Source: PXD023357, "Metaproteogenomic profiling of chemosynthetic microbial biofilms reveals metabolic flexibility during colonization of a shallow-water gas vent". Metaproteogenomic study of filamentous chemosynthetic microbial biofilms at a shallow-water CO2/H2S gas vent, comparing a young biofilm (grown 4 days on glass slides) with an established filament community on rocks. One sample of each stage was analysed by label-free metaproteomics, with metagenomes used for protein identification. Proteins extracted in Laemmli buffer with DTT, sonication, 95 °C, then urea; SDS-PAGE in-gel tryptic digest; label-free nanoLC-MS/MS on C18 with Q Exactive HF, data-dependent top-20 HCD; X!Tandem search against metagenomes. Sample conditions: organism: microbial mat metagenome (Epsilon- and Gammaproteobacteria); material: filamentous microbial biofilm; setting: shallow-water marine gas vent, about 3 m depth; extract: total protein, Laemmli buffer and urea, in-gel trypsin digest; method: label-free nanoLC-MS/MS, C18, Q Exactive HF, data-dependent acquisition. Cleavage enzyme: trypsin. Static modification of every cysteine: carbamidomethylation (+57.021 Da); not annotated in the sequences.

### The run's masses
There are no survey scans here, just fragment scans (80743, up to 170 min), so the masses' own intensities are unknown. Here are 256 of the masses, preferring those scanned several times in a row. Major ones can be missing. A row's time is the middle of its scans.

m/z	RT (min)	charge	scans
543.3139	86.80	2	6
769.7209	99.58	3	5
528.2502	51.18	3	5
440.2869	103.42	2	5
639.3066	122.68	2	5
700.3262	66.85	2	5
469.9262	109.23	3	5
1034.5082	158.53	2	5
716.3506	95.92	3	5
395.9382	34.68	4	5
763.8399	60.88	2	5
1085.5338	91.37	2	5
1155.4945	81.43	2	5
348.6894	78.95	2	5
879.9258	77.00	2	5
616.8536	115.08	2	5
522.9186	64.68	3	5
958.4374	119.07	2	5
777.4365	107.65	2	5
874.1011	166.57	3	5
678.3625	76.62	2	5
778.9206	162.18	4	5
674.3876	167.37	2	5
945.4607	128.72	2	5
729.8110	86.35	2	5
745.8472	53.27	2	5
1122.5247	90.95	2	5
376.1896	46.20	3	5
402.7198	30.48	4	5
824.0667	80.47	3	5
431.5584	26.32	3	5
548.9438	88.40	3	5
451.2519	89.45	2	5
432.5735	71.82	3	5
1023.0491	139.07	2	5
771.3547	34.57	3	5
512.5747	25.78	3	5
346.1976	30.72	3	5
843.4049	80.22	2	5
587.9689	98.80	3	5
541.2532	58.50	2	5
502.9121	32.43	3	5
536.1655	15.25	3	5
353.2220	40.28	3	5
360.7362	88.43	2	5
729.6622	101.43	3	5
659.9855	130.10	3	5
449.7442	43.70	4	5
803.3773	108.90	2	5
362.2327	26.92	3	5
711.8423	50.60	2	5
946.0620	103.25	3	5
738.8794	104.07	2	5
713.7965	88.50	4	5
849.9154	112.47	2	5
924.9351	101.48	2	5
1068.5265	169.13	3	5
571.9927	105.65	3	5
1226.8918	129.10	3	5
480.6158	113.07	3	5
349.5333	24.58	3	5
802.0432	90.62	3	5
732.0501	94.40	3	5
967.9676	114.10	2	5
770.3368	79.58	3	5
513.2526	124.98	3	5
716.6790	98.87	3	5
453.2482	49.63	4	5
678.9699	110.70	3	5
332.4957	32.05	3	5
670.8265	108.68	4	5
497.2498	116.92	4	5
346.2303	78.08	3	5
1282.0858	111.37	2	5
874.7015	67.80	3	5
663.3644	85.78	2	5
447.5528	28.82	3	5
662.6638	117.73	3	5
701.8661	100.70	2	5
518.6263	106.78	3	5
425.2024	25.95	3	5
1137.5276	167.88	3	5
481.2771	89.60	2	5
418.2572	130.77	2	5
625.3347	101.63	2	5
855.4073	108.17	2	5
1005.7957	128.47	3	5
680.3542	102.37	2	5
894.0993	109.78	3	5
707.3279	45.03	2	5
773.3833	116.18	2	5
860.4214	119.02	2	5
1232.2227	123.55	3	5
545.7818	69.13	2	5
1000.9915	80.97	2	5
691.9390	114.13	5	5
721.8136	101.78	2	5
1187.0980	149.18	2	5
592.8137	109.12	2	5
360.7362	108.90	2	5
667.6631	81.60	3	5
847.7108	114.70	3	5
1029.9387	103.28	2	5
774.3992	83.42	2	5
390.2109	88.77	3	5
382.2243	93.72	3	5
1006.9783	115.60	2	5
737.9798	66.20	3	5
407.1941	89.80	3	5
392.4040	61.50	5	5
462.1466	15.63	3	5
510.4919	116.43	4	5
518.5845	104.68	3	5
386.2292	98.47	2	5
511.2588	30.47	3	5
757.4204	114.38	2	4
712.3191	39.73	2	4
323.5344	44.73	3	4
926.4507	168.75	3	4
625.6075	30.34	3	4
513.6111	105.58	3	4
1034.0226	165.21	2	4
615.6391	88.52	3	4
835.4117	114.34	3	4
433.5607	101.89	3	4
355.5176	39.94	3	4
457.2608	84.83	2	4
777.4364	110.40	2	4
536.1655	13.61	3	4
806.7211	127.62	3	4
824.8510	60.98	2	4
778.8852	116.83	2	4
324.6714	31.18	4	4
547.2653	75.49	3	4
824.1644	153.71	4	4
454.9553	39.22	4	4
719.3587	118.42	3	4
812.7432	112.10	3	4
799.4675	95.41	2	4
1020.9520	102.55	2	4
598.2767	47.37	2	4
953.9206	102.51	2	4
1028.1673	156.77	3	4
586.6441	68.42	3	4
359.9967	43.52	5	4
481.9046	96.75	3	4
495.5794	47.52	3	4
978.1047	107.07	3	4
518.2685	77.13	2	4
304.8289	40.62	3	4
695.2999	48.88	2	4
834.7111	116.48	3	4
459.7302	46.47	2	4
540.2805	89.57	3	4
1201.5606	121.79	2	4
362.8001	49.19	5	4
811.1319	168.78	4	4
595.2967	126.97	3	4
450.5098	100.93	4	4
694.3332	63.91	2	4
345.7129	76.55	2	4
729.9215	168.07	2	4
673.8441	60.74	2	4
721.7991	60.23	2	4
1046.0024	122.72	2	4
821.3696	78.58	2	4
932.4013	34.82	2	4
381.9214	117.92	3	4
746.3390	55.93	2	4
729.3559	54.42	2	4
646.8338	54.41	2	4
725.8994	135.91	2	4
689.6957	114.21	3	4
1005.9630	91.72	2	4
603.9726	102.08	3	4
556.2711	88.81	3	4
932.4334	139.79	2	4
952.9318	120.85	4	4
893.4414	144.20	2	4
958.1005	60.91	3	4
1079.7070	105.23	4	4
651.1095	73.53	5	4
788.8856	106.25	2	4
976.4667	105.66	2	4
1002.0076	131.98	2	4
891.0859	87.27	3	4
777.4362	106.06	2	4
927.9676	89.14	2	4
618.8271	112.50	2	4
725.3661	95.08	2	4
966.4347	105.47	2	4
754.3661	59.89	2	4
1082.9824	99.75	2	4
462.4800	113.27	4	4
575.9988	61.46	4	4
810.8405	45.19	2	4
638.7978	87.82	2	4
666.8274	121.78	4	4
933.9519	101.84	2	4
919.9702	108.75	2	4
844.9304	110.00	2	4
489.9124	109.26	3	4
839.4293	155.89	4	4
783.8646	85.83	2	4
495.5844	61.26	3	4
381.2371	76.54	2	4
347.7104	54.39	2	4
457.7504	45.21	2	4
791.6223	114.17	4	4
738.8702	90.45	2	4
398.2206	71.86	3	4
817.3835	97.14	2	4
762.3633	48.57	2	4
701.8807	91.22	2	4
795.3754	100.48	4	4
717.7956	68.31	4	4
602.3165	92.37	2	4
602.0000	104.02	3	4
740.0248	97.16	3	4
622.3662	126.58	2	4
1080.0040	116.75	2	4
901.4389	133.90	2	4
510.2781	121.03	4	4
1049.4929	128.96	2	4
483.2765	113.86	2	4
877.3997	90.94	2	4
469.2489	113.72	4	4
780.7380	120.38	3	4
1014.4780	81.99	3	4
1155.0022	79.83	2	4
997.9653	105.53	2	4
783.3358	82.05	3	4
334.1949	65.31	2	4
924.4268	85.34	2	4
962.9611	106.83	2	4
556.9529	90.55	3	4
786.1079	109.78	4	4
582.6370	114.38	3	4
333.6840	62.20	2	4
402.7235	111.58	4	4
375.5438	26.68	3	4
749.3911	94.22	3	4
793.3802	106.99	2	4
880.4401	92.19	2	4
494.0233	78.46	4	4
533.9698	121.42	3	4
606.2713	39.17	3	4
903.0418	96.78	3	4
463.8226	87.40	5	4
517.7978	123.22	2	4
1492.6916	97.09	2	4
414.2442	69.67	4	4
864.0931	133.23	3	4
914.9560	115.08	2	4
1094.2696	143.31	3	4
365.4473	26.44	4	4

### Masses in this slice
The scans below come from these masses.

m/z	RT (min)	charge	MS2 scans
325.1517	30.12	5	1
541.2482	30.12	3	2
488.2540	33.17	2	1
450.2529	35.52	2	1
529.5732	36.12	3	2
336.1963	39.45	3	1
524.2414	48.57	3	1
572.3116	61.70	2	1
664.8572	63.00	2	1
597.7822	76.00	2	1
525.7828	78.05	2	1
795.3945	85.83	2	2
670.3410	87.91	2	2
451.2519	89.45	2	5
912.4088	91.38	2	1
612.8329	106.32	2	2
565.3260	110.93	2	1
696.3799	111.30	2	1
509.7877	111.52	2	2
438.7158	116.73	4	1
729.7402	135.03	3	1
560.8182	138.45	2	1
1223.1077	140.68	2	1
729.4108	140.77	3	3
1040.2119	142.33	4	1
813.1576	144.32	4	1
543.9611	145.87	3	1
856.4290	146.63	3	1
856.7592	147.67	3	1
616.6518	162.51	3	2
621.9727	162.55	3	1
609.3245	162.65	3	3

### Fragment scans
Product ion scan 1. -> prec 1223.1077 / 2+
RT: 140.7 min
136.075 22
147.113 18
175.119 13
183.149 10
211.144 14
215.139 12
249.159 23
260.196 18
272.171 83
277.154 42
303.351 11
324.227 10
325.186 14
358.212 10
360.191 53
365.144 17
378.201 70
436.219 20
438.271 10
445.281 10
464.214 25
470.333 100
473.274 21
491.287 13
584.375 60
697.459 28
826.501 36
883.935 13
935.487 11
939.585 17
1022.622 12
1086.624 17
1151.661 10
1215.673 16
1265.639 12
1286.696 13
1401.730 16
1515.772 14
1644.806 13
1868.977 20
Assignments: 136.075 -> Y immonium, 147.113 -> y1, 183.149 -> int PL-CO, 211.144 -> int PL, 249.159 -> a2, 260.196 -> y2, 277.154 -> b2, 324.227 -> int PLI, 325.186 -> int INP, 438.271 -> int INPL, 470.333 -> y4, 584.375 -> y5, 697.459 -> y6, 826.501 -> y7, 939.585 -> y8, 1022.622 -> y9-CH4SO, 1086.624 -> y9, 1151.661 -> y10-CH4SO, 1215.673 -> y10, 1286.696 -> y11, 1401.730 -> y12, 1515.772 -> y13, 1644.806 -> y14
Call: LYNLYMENDAEM(+15.99)IEINPLIK with an M+3 precursor (medium) or LYQLYMDNDAEM(+15.99)IEINPLIK with an M+3 precursor (very low)
Different peptides fit this precursor.

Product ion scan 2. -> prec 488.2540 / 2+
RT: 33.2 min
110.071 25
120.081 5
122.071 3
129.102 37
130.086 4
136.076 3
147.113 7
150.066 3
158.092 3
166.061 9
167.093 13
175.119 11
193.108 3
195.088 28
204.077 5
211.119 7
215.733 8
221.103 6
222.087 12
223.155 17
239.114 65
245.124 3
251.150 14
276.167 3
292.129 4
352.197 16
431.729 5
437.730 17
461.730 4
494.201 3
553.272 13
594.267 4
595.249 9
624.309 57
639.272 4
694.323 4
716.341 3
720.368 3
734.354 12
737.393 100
Assignments: 110.071 -> H immonium, 136.076 -> Y immonium, 158.092 -> y1-NH3, 175.119 -> y1, 211.119 -> a2, 221.103 -> b2-H2O, 223.155 -> int HL-CO, 239.114 -> b2, 245.124 -> y2-NH3, 251.150 -> int HL, 292.129 -> int YQ, 352.197 -> b3, 437.730 -> y7++, 553.272 -> y4, 624.309 -> y5, 720.368 -> y6-NH3, 737.393 -> y6
Call: THLAYQSR (high)

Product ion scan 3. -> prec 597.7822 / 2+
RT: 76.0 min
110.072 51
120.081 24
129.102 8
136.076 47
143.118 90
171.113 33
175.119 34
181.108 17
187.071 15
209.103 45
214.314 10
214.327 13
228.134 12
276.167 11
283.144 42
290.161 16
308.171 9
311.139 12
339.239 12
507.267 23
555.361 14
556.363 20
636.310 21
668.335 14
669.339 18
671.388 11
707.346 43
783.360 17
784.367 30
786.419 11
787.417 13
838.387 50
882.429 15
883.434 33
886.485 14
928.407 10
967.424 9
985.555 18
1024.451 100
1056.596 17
Assignments: 120.081 -> F immonium, 143.118 -> a2, 171.113 -> b2, 175.119 -> y1, 187.071 -> int GE, 228.134 -> b3, 507.267 -> y4, 636.310 -> y5, 707.346 -> y6, 838.387 -> y7, 967.424 -> y8, 1024.451 -> y9
Call: AVGEMAENAFR (high)

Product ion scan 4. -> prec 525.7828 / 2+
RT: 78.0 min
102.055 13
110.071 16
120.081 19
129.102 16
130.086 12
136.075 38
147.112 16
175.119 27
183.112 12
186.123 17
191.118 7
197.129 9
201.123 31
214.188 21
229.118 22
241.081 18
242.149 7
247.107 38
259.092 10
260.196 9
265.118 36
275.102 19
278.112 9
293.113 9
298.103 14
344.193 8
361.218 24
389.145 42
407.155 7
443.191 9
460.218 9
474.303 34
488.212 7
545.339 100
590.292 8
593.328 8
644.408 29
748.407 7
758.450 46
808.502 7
Assignments: 102.055 -> E immonium, 120.081 -> F immonium, 129.102 -> y1-H2O, 130.086 -> y1-NH3, 147.112 -> y1, 201.123 -> a2, 229.118 -> b2, 593.328 -> y5
Call: VEEVVEFAK with an M+1 precursor (low)

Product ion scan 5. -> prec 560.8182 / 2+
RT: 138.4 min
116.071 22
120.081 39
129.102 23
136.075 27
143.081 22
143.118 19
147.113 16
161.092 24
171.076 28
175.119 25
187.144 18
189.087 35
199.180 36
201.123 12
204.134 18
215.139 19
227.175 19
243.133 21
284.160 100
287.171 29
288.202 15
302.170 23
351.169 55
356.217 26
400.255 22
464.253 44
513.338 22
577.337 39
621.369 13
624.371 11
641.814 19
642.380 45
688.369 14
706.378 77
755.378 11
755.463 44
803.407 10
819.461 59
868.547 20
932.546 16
Assignments: 129.102 -> y1-H2O, 147.113 -> y1, 161.092 -> a2, 171.076 -> b2-H2O, 187.144 -> int TL-CO, 189.087 -> b2, 199.180 -> int LL-CO, 204.134 -> y2, 215.139 -> int TL, 227.175 -> int LL, 243.133 -> int LE, 284.160 -> b3-H2O, 287.171 -> y3-CH4SO, 302.170 -> b3, 351.169 -> y3, 356.217 -> int LLE, 400.255 -> y4-CH4SO, 464.253 -> y4, 513.338 -> y5-CH4SO, 577.337 -> y5, 642.380 -> y6-CH4SO, 688.369 -> y6-H2O, 706.378 -> y6, 755.463 -> y7-CH4SO, 819.461 -> y7, 868.547 -> y8-CH4SO, 932.546 -> y8
Call: STLLEIIM(+15.99)GK (high)

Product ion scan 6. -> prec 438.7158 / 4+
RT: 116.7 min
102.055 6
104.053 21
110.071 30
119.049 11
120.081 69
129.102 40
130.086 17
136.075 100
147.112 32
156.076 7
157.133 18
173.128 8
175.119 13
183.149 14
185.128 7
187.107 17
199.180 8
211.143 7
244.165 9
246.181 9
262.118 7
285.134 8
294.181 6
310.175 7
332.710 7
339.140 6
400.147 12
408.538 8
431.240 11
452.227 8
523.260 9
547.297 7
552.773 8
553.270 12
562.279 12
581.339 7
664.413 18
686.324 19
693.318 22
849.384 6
Assignments: 104.053 -> M immonium, 110.071 -> H immonium, 120.081 -> F immonium, 129.102 -> y1-H2O, 130.086 -> y1-NH3, 136.075 -> Y immonium, 147.112 -> y1, 157.133 -> int IA-CO, 183.149 -> int PI-CO, 185.128 -> int IA, 211.143 -> int PI, 285.134 -> int HF, 294.181 -> y2, 339.140 -> int SNH, 400.147 -> int MMH, 431.240 -> y3, 452.227 -> y7++, 562.279 -> y4, 686.324 -> b6, 693.318 -> y5, 849.384 -> b7
Call: YSNHIAYPIMMHFK (high)

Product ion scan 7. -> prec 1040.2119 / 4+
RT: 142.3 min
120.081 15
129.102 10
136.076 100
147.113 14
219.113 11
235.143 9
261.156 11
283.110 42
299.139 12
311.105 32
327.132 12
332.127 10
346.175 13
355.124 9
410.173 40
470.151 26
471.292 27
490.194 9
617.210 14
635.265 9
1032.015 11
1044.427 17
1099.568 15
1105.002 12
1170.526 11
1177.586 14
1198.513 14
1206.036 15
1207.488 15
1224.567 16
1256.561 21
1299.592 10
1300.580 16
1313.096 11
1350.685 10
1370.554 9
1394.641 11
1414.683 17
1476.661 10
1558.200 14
Assignments: -
Call: no reliable match

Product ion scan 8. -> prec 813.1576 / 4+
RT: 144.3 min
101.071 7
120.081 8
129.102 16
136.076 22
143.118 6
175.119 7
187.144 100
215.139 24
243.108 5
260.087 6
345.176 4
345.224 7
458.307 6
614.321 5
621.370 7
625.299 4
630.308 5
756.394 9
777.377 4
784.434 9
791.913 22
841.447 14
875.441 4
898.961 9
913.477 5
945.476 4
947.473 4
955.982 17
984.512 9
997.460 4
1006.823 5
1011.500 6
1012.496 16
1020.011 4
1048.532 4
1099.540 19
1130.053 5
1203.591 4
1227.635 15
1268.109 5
Assignments: 101.071 -> Q immonium, 120.081 -> F immonium, 136.076 -> Y immonium, 175.119 -> y1, 187.144 -> a2, 215.139 -> b2, 243.108 -> int QN, 260.087 -> int SDG, 345.224 -> y3, 458.307 -> y4, 614.321 -> y10++, 621.370 -> y5, 756.394 -> y13++, 784.434 -> y6, 791.913 -> y14++, 841.447 -> y15++, 898.961 -> y16++, 947.473 -> y17-NH3++, 955.982 -> y17++, 984.512 -> y8, 1011.500 -> y18-NH3++, 1012.496 -> y27+++, 1020.011 -> y18++, 1048.532 -> b10, 1099.540 -> y9, 1130.053 -> y20++, 1203.591 -> y21++, 1227.635 -> y10, 1268.109 -> y22++
Call: TLSDGLKEFGYQNDVAGNIKDGE(+14.02)YYLGIR (low) or TLSDGLKEFGYQNDVAGNIKD(+14.02)GEYYLGIR (very low)
The peaks do not settle the modification site.

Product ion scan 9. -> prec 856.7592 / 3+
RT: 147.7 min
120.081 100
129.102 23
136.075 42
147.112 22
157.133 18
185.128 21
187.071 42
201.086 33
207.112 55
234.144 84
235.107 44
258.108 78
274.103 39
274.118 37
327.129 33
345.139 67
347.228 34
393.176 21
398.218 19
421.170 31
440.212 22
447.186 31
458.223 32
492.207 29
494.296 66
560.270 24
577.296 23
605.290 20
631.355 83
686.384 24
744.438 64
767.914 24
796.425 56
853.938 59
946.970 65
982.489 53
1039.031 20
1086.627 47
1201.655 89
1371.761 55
Assignments: 120.081 -> F immonium, 129.102 -> y1-H2O, 136.075 -> Y immonium, 147.112 -> y1, 157.133 -> int AL-CO, 185.128 -> int AL, 187.071 -> int GE, 201.086 -> int EA, 207.112 -> a2, 234.144 -> y2, 235.107 -> b2, 258.108 -> int GEA, 274.103 -> int SGE, 274.118 -> b3-H2O, 327.129 -> int DTQ-H2O, 345.139 -> int DTQ, 347.228 -> y3, 393.176 -> a4, 398.218 -> int LHF, 421.170 -> b4, 458.223 -> int IDTQ, 492.207 -> b5, 494.296 -> y4, 577.296 -> a6, 605.290 -> b6, 631.355 -> y5, 686.384 -> y12++, 744.438 -> y6, 767.914 -> y13++, 796.425 -> y14++, 853.938 -> y15++, 946.970 -> y17++, 982.489 -> y18++, 1039.031 -> y19++, 1086.627 -> y9, 1201.655 -> y10, 1371.761 -> y12
Call: FSGEALAGEN(+0.98)GYGIDTQILHFISK (high)

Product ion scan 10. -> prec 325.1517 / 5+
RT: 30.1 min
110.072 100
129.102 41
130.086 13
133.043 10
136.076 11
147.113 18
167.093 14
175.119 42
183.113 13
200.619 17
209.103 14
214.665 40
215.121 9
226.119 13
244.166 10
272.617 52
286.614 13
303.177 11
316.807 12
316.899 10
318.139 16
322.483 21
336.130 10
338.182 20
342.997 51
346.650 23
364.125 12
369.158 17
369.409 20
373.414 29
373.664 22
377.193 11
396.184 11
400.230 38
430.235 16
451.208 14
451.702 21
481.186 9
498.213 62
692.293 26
Assignments: 110.072 -> H immonium, 133.043 -> C(cam) immonium, 136.076 -> Y immonium, 175.119 -> y1, 318.139 -> y4++, 338.182 -> y2, 346.650 -> y5++, 396.184 -> y6++, 451.702 -> y7-NH3++, 481.186 -> y3-NH3, 498.213 -> y3, 692.293 -> y5
Call: IEDHAHQVGHCYR (high)

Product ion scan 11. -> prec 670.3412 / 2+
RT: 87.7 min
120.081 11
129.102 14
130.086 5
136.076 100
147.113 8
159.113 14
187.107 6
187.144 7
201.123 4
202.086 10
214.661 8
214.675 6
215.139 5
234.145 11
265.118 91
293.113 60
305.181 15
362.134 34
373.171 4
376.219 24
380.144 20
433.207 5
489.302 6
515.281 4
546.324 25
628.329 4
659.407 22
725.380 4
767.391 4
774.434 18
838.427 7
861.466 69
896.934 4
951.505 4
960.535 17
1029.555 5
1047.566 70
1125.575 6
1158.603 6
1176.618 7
Assignments: 129.102 -> y1-H2O, 130.086 -> y1-NH3, 136.076 -> Y immonium, 147.113 -> y1, 159.113 -> int SV-CO, 187.107 -> int SV, 234.145 -> y2, 265.118 -> a2, 293.113 -> b2, 305.181 -> y3, 362.134 -> b3-H2O, 373.171 -> int SDLG, 376.219 -> y4, 380.144 -> b3, 489.302 -> y5, 515.281 -> y11-H2O++, 546.324 -> y6, 659.407 -> y7, 774.434 -> y8, 861.466 -> y9, 960.535 -> y10, 1029.555 -> y11-H2O, 1047.566 -> y11, 1158.603 -> y12-H2O, 1176.618 -> y12
Call: YESVSDLGLAASK (high)

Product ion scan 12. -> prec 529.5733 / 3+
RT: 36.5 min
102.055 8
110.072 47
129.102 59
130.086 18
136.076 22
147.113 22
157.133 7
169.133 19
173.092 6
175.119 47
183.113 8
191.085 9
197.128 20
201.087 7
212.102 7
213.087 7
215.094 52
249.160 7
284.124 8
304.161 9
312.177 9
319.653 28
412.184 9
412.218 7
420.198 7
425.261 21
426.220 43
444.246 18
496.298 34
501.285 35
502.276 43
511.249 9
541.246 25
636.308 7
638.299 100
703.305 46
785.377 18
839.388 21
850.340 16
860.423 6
Assignments: 102.055 -> E immonium, 110.072 -> H immonium, 169.133 -> int VP-CO, 173.092 -> int AE-CO, 175.119 -> y1, 183.113 -> b2-NH3, 197.128 -> int VP, 201.087 -> int AE, 213.087 -> int PD, 319.653 -> y6++, 426.220 -> y4, 541.246 -> y5, 638.299 -> y6, 703.305 -> b6, 850.340 -> b7
Call: KAEMQDM(+15.99)VPDGHGR (fairly high)

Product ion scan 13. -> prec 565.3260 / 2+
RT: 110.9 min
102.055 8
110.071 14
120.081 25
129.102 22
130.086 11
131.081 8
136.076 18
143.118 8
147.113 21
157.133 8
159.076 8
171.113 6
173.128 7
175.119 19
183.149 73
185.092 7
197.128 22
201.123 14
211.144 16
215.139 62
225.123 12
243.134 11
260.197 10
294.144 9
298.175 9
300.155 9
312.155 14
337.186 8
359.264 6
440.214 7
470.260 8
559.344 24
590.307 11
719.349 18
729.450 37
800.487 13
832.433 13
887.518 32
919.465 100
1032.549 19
Assignments: 102.055 -> a1, 129.102 -> y1-H2O, 130.086 -> y1-NH3, 147.113 -> y1, 215.139 -> a2, 225.123 -> b2-H2O, 243.134 -> b2, 260.197 -> y2, 300.155 -> int AEV, 312.155 -> b3-H2O, 359.264 -> y3, 440.214 -> b5-H2O, 559.344 -> y5, 729.450 -> y7, 800.487 -> y8, 887.518 -> y9
Call: ELSAGLAEVIK (high)

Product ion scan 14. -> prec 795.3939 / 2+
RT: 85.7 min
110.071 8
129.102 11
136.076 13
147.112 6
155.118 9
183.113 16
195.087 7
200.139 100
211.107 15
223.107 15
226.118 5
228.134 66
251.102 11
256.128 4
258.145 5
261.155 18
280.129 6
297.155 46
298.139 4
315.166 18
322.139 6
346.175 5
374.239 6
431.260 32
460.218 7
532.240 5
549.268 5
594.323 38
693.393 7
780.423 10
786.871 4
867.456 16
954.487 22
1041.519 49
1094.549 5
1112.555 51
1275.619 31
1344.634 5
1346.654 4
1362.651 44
Assignments: 129.102 -> y1-H2O, 136.076 -> Y immonium, 147.112 -> y1, 200.139 -> a2, 211.107 -> b2-NH3, 223.107 -> int SY-CO, 228.134 -> b2, 251.102 -> int SY, 261.155 -> y2, 297.155 -> b3-H2O, 298.139 -> b3-NH3, 315.166 -> b3, 322.139 -> int SYA, 374.239 -> y3, 431.260 -> y4, 460.218 -> b4-H2O, 532.240 -> b5-NH3, 549.268 -> b5, 594.323 -> y5, 693.393 -> y6, 780.423 -> y7, 867.456 -> y8, 954.487 -> y9, 1041.519 -> y10, 1094.549 -> y11-H2O, 1112.555 -> y11, 1275.619 -> y12, 1344.634 -> y13-H2O, 1362.651 -> y13
Call: NLSYASSSSVYGLNK (high)

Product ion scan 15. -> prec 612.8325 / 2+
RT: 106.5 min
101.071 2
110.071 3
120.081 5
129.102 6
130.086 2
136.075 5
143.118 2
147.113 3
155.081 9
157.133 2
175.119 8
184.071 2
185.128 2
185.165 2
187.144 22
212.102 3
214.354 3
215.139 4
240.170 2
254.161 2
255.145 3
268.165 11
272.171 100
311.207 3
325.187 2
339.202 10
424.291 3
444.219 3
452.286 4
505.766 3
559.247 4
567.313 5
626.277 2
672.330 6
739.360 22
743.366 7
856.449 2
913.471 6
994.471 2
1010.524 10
Assignments: 155.081 -> int PG, 157.133 -> int LA-CO, 175.119 -> y1, 185.128 -> int LA, 187.144 -> a2, 215.139 -> b2, 254.161 -> y2-H2O, 255.145 -> y2-NH3, 268.165 -> int LPG, 272.171 -> y2, 339.202 -> int PGLA, 444.219 -> y4, 452.286 -> int PGLAL, 505.766 -> y10++, 559.247 -> y5, 567.313 -> int PGLALD, 672.330 -> y6, 743.366 -> y7, 856.449 -> y8, 913.471 -> y9, 1010.524 -> y10
Call: TLPGLALDGDPR (high)

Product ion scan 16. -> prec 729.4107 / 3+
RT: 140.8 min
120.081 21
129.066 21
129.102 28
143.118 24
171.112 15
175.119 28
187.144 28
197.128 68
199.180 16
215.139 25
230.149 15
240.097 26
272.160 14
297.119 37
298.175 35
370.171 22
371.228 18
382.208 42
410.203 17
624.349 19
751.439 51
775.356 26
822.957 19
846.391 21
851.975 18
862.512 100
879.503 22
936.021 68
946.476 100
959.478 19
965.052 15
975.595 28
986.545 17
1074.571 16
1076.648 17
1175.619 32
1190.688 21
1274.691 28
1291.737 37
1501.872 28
Assignments: 120.081 -> F immonium, 143.118 -> int IG-CO, 171.112 -> int IG, 175.119 -> y1, 187.144 -> a2, 197.128 -> b2-H2O, 215.139 -> b2, 272.160 -> int TIG, 298.175 -> b3-H2O, 370.171 -> int PASN, 624.349 -> y17+++, 751.439 -> y13++, 851.975 -> y15++, 862.512 -> y7, 936.021 -> y17++, 975.595 -> y8, 986.545 -> y18++, 1076.648 -> y9, 1190.688 -> y10, 1291.737 -> y11, 1501.872 -> y13
Call: ITTPASNPITNTIGFEILKR (high)

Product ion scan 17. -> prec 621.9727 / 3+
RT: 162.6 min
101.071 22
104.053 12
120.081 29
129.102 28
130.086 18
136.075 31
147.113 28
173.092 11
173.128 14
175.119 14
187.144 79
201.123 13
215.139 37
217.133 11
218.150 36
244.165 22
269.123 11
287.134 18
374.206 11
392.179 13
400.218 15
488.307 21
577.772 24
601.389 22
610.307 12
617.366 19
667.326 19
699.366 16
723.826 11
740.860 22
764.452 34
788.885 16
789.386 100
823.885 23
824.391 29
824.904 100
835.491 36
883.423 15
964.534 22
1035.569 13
Assignments: 136.075 -> Y immonium, 175.119 -> y1, 269.123 -> b3-H2O, 287.134 -> b3, 400.218 -> b4, 789.386 -> y13++, 824.904 -> y14++
Call: NTAINWKNPADDVSYR (medium)

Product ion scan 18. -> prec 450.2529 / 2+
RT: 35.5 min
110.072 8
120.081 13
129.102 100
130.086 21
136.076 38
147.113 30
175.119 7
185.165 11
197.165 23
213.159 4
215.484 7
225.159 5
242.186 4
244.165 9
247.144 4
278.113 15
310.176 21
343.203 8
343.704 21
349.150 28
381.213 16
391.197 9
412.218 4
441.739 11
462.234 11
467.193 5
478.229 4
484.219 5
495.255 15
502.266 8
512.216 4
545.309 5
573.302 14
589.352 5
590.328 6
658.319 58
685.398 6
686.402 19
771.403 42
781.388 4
Assignments: 129.102 -> y1-H2O, 130.086 -> y1-NH3, 136.076 -> Y immonium, 147.113 -> y1, 225.159 -> b2-NH3, 242.186 -> b2, 278.113 -> int YN, 310.176 -> y2, 349.150 -> int YNA, 381.213 -> y3, 391.197 -> int IYN, 441.739 -> prec-NH3++, 462.234 -> int IYNA, 478.229 -> y4-NH3, 495.255 -> y4, 502.266 -> b4-NH3, 512.216 -> int YNAY, 573.302 -> b5-NH3, 590.328 -> b5, 658.319 -> y5, 771.403 -> y6
Call: KIYNAYK (high)

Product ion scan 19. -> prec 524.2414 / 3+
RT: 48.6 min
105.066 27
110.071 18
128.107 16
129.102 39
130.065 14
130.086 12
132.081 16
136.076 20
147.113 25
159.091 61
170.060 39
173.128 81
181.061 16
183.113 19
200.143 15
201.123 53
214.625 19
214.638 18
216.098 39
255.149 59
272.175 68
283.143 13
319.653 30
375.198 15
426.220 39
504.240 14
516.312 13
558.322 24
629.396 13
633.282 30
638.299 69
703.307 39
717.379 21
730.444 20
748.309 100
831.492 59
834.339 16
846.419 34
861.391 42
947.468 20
Compared with scan 12, this peptide measures about 16.00 Da lighter. The peaks in common include scan 12's b6, y4, y6 and y6++. Moved by the same mass: that scan's b7 to 834.339.
Assignments: 110.071 -> H immonium, 183.113 -> b2-NH3, 319.653 -> y6++, 426.220 -> y4, 638.299 -> y6, 703.307 -> b6, 834.339 -> b7
Call: KAEMQDMVPDGHGR (fairly high)

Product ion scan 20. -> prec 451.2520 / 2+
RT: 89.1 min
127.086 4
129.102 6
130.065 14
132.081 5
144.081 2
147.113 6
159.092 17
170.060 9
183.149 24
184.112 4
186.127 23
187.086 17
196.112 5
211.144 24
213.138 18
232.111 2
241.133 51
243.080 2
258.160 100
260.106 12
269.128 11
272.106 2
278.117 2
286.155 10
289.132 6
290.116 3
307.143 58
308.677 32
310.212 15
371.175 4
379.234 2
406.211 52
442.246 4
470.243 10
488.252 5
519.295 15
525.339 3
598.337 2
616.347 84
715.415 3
Assignments: 129.102 -> y1-H2O, 147.113 -> y1, 159.092 -> W immonium, 183.149 -> int PI-CO, 211.144 -> int PI, 232.111 -> int VC-CO, 258.160 -> a2, 260.106 -> int VC, 286.155 -> b2, 289.132 -> y2-H2O, 290.116 -> y2-NH3, 307.143 -> y2, 308.677 -> y5++, 310.212 -> int VPI, 406.211 -> y3, 442.246 -> prec-H2O++, 470.243 -> int PIVC, 519.295 -> y4, 616.347 -> y5, 715.415 -> y6
Call: WVPIVCK (high)

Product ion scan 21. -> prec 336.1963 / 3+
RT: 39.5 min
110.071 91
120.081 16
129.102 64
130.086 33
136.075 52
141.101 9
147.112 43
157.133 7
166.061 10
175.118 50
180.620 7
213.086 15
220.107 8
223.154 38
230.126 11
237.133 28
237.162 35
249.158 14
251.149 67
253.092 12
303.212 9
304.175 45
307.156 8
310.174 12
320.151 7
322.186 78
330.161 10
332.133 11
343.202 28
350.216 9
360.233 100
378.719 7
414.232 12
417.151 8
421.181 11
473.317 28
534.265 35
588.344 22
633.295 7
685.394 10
Assignments: 110.071 -> H immonium, 175.118 -> y1, 180.620 -> y3++, 213.086 -> int PD, 223.154 -> a2, 237.162 -> y4++, 251.149 -> b2, 303.212 -> y2, 304.175 -> b3-H2O, 322.186 -> b3, 343.202 -> y6++, 360.233 -> y3, 378.719 -> y7++, 414.232 -> int DLGK, 473.317 -> y4, 534.265 -> b5, 588.344 -> y5, 685.394 -> y6
Call: HLAPDLGKR (fairly high)

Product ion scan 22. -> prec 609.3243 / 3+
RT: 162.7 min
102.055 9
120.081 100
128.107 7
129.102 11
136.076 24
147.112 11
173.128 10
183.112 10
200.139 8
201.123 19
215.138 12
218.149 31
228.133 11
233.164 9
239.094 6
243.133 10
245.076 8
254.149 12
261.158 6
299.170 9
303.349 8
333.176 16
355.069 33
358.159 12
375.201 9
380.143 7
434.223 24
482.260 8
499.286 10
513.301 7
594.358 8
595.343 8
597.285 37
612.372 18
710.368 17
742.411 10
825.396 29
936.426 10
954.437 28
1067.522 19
Assignments: 102.055 -> E immonium, 120.081 -> F immonium, 129.102 -> y1-H2O, 136.076 -> Y immonium, 147.112 -> y1, 173.128 -> a2, 183.112 -> b2-H2O, 200.139 -> y2-H2O, 201.123 -> b2, 215.138 -> int LE-CO, 218.149 -> y2, 228.133 -> int LN, 233.164 -> int LF-CO, 243.133 -> int LE, 245.076 -> int ED, 254.149 -> b3-H2O, 261.158 -> int LF, 299.170 -> int ALN, 333.176 -> y3, 358.159 -> int LED, 375.201 -> int NLF, 380.143 -> int YTD, 434.223 -> y4, 482.260 -> b5-NH3, 499.286 -> b5, 594.358 -> b6-H2O, 595.343 -> b6-NH3, 597.285 -> y5, 612.372 -> b6, 710.368 -> y6, 742.411 -> b7-NH3, 825.396 -> y7, 936.426 -> y8-H2O, 954.437 -> y8, 1067.522 -> y9
Call: VTALNLFLEDLYTDAK (high)

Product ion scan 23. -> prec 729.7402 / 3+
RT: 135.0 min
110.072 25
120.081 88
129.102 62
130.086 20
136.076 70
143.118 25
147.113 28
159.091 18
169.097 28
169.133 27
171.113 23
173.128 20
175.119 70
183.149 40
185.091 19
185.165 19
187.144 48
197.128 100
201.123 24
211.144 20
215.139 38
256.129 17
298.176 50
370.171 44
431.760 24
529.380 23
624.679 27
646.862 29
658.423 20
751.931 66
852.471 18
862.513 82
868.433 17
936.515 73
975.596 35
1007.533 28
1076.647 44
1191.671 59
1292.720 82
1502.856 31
Against scan 16, the neutral mass is about 0.99 Da heavier. The peaks in common include that scan's b2, y1, y7, y8 and y9. Moved by the same mass, divided by the ion's charge: that scan's y10 to 1191.671, y11 to 1292.720, y13 to 1502.856, y13++ to 751.931, y15++ to 852.471.
Assignments: 120.081 -> F immonium, 143.118 -> int IG-CO, 169.097 -> int PA, 171.113 -> int IG, 175.119 -> y1, 183.149 -> int PI-CO, 187.144 -> a2, 197.128 -> b2-H2O, 211.144 -> int PI, 215.139 -> b2, 256.129 -> int PAS, 298.176 -> b3-H2O, 370.171 -> int PASN, 431.760 -> y7++, 529.380 -> y4, 624.679 -> y17+++, 646.862 -> y11++, 658.423 -> y5, 751.931 -> y13++, 852.471 -> y15++, 862.513 -> y7, 936.515 -> y17++, 975.596 -> y8, 1076.647 -> y9, 1191.671 -> y10, 1292.720 -> y11, 1502.856 -> y13
Call: ITTPASNPITN(+0.98)TIGFEILKR (high)

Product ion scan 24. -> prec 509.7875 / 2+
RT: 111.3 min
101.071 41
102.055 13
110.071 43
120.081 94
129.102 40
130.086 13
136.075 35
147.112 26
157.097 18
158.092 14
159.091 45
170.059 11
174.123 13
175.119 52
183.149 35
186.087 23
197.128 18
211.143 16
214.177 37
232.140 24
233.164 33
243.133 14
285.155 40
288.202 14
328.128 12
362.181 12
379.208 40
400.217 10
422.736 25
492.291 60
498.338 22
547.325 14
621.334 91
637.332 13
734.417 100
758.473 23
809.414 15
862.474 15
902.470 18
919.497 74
Assignments: 101.071 -> Q immonium, 102.055 -> E immonium, 120.081 -> F immonium, 129.102 -> a2, 157.097 -> b2, 158.092 -> y1-NH3, 175.119 -> y1, 186.087 -> int GQ, 232.140 -> y2, 243.133 -> int LE, 285.155 -> b3, 362.181 -> y3-NH3, 379.208 -> y3, 422.736 -> y7-H2O++, 492.291 -> y4, 621.334 -> y5, 734.417 -> y6, 862.474 -> y7, 902.470 -> y8-NH3, 919.497 -> y8
Call: VGQLELFGR (high)

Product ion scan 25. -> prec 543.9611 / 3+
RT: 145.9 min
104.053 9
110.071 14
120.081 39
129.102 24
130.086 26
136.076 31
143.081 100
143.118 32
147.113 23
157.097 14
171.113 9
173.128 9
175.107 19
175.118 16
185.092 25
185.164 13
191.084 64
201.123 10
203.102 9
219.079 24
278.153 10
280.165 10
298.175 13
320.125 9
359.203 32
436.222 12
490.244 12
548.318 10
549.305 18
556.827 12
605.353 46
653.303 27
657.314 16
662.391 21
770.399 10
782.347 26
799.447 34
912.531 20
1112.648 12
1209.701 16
Assignments: 104.053 -> M immonium, 110.071 -> H immonium, 129.102 -> y1-H2O, 130.086 -> y1-NH3, 147.113 -> y1, 157.097 -> int PS-CO, 173.128 -> int SI-CO, 175.107 -> int TT-CO, 185.092 -> int PS, 191.084 -> a2, 201.123 -> int SI, 203.102 -> int TT, 219.079 -> b2, 278.153 -> y2, 280.165 -> int PSI-H2O, 298.175 -> int PSI, 320.125 -> b3, 436.222 -> y4, 548.318 -> y10-NH3++, 549.305 -> y5, 556.827 -> y10++, 605.353 -> y11++, 662.391 -> y6, 799.447 -> y7, 912.531 -> y8, 1112.648 -> y10, 1209.701 -> y11
Call: SMTTPSILHILSAMK (medium) or SMTTPSILHILAAM(+15.99)K (very low)
Different peptides fit this precursor.

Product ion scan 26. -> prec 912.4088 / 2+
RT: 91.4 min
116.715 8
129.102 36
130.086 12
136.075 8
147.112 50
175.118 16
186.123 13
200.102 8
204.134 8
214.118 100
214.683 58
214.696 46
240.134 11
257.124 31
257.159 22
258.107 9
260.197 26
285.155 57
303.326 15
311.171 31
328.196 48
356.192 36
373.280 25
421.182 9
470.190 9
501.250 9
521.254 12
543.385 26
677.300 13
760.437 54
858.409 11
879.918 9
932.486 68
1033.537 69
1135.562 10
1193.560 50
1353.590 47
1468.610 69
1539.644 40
Assignments: 129.102 -> y1-H2O, 130.086 -> y1-NH3, 147.112 -> y1, 186.123 -> a3, 214.118 -> b3, 257.159 -> a4, 258.107 -> int AAD, 260.197 -> y2, 285.155 -> b4, 328.196 -> a5, 356.192 -> b5, 373.280 -> y3, 543.385 -> y5, 677.300 -> y12++, 760.437 -> y7, 932.486 -> y9, 1033.537 -> y10, 1193.560 -> y11, 1353.590 -> y12, 1468.610 -> y13, 1539.644 -> y14
Call: GGVAADCCTGDGCGLLIK (high)

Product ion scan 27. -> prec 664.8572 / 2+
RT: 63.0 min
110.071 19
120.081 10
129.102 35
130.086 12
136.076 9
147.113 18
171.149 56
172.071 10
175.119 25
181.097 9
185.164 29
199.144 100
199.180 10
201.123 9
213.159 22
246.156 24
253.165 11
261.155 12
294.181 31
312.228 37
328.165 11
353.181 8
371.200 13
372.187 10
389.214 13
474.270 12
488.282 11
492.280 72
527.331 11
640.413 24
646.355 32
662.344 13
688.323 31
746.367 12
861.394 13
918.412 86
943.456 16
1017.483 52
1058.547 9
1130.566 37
Assignments: 129.102 -> y1-H2O, 130.086 -> y1-NH3, 147.113 -> y1, 171.149 -> a2, 185.164 -> int VI-CO, 199.144 -> b2, 213.159 -> int VI, 261.155 -> y2, 312.228 -> b3, 371.200 -> y3-H2O, 372.187 -> y3-NH3, 389.214 -> y3, 488.282 -> y4, 746.367 -> y6, 861.394 -> y7, 918.412 -> y8, 1017.483 -> y9, 1130.566 -> y10
Call: VVIVGDEEVQNK (high)

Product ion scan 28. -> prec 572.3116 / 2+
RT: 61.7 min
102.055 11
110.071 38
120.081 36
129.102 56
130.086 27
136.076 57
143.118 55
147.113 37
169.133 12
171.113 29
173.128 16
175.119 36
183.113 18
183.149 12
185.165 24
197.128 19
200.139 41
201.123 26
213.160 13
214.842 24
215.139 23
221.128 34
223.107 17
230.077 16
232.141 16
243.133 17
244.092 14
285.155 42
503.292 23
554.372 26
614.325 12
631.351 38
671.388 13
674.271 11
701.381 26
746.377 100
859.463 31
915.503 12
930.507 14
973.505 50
Assignments: -
Call: no peptide assigned

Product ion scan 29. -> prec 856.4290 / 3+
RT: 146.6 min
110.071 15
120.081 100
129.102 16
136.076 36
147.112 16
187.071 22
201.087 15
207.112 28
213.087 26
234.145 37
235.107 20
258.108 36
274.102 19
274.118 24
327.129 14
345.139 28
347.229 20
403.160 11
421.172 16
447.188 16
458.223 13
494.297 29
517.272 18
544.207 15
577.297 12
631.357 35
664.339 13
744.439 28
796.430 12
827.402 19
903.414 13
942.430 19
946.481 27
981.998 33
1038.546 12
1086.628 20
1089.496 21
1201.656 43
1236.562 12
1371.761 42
Relative to scan 9, the neutral mass is about 0.99 Da lighter. Recurring here: scan 9's y3, y4, y5, y6, y9, y10, y12 and y14++. Moved by the same mass, divided by the ion's charge: scan 9's y17++ to 946.481, y18++ to 981.998, y19++ to 1038.546.
Assignments: 110.071 -> H immonium, 120.081 -> F immonium, 129.102 -> y1-H2O, 136.076 -> Y immonium, 147.112 -> y1, 187.071 -> int GE, 201.087 -> int EA, 207.112 -> a2, 234.145 -> y2, 235.107 -> b2, 258.108 -> int GEA, 274.102 -> int SGE, 274.118 -> b3-H2O, 327.129 -> int DTQ-H2O, 345.139 -> int DTQ, 347.229 -> y3, 403.160 -> b4-H2O, 421.172 -> b4, 458.223 -> int IDTQ, 494.297 -> y4, 631.357 -> y5, 744.439 -> y6, 796.430 -> y14++, 946.481 -> y17++, 981.998 -> y18++, 1038.546 -> y19++, 1086.628 -> y9, 1201.656 -> y10, 1371.761 -> y12
Call: FSGEALAGENGYGIDTQILHFISK (high)

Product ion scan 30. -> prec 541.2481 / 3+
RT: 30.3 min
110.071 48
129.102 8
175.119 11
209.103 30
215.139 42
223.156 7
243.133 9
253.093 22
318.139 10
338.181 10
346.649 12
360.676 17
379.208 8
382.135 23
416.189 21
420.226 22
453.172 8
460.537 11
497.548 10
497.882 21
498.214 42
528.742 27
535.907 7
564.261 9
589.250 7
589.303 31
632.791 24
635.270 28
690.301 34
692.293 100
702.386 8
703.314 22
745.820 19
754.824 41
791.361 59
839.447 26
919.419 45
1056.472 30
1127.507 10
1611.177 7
The same neutral mass as scan 10, at another charge and at about the same time. The peaks in common include scan 10's y1, y2, y3, y4++, y5 and y5++.
Assignments: 110.071 -> H immonium, 175.119 -> y1, 209.103 -> int HA, 215.139 -> a2, 243.133 -> b2, 253.093 -> int DH, 318.139 -> y4++, 338.181 -> y2, 346.649 -> y5++, 382.135 -> int EDH, 416.189 -> b7++, 453.172 -> int EDHA, 460.537 -> y11+++, 498.214 -> y3, 528.742 -> y8++, 564.261 -> y9++, 632.791 -> y10++, 635.270 -> y4, 690.301 -> y11++, 692.293 -> y5, 703.314 -> b6, 745.820 -> y12-H2O++, 754.824 -> y12++, 791.361 -> y6, 919.419 -> y7, 1056.472 -> y8, 1127.507 -> y9
Call: IEDHAHQVGHCYR (high)

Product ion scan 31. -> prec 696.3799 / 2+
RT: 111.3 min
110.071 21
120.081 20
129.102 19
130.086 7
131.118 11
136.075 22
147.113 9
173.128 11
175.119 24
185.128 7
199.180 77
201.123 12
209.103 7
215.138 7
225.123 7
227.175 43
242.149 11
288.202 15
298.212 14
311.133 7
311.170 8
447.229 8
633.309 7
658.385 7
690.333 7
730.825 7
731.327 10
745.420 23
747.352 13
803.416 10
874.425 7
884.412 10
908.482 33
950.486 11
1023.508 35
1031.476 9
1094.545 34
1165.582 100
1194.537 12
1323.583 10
Assignments: 136.075 -> Y immonium, 175.119 -> y1, 185.128 -> int LA, 199.180 -> a2, 227.175 -> b2, 242.149 -> int QI, 288.202 -> y2, 298.212 -> b3, 658.385 -> y5, 745.420 -> y6, 908.482 -> y7, 1023.508 -> y8, 1094.545 -> y9, 1165.582 -> y10
Call: ILAADYSQIELR (low) or LLAADYSQIELR (low)
Mass alone cannot separate the I and L versions.

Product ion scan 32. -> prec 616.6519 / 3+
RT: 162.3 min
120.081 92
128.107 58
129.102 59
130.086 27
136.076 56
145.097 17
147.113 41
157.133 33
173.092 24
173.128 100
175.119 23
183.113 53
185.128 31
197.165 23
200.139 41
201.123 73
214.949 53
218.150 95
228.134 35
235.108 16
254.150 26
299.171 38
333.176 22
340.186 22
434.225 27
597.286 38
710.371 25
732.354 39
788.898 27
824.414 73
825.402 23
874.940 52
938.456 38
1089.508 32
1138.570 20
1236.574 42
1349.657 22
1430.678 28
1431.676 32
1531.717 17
Compared with scan 22, the neutral mass is about 21.98 Da heavier. Shared peaks include scan 22's b2, y1, y2, y3, y4, y5, y6 and y7. Shifted by that mass: scan 22's y9 to 1089.508.
Assignments: 120.081 -> F immonium, 129.102 -> y1-H2O, 130.086 -> y1-NH3, 136.076 -> Y immonium, 145.097 -> int TA-CO, 147.113 -> y1, 157.133 -> int AL-CO, 173.092 -> int TA, 173.128 -> a2, 183.113 -> b2-H2O, 185.128 -> int AL, 200.139 -> y2-H2O, 201.123 -> b2, 218.150 -> y2, 228.134 -> int LN, 254.150 -> b3-H2O, 299.171 -> int ALN, 333.176 -> y3, 434.225 -> y4, 597.286 -> y5, 710.371 -> y6, 732.354 -> y12++, 788.898 -> y13++, 824.414 -> y14++, 825.402 -> y7, 874.940 -> y15++, 1089.508 -> y9, 1138.570 -> b10, 1236.574 -> y10, 1349.657 -> y11
Call: VTALNLFLEDLYTDAK, carrying a sodium ion in place of a proton (+21.982 Da) at an undetermined site (fairly high)

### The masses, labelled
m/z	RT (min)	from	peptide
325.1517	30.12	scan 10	IEDHAHQVGHCYR
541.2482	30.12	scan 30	IEDHAHQVGHCYR
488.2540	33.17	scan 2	THLAYQSR
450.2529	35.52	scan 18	KIYNAYK
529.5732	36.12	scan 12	KAEMQDM(+15.99)VPDGHGR
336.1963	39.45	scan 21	HLAPDLGKR
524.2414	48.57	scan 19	KAEMQDMVPDGHGR
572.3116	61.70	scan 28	unlabelled
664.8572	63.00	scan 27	VVIVGDEEVQNK
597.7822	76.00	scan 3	AVGEMAENAFR
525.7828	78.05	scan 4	VEEVVEFAK with an M+1 precursor (uncertain)
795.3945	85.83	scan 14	NLSYASSSSVYGLNK
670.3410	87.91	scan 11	YESVSDLGLAASK
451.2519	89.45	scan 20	WVPIVCK
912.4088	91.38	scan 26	GGVAADCCTGDGCGLLIK
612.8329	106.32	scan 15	TLPGLALDGDPR
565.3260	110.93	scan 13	ELSAGLAEVIK
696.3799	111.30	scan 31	ILAADYSQIELR (I or L uncertain)
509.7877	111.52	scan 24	VGQLELFGR
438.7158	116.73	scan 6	YSNHIAYPIMMHFK
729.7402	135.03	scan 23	ITTPASNPITN(+0.98)TIGFEILKR
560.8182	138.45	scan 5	STLLEIIM(+15.99)GK
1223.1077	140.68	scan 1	LYNLYMENDAEM(+15.99)IEINPLIK with an M+3 precursor (uncertain)
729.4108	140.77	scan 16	ITTPASNPITNTIGFEILKR
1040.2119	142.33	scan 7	unlabelled
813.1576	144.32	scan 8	TLSDGLKEFGYQNDVAGNIKDGE(+14.02)YYLGIR (uncertain)
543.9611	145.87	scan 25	SMTTPSILHILSAMK (uncertain)
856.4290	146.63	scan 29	FSGEALAGENGYGIDTQILHFISK
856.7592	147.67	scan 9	FSGEALAGEN(+0.98)GYGIDTQILHFISK
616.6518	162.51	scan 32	VTALNLFLEDLYTDAK with a sodium ion in place of a proton (+21.982 Da); the site is not settled
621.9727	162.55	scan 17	NTAINWKNPADDVSYR (uncertain)
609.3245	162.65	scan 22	VTALNLFLEDLYTDAK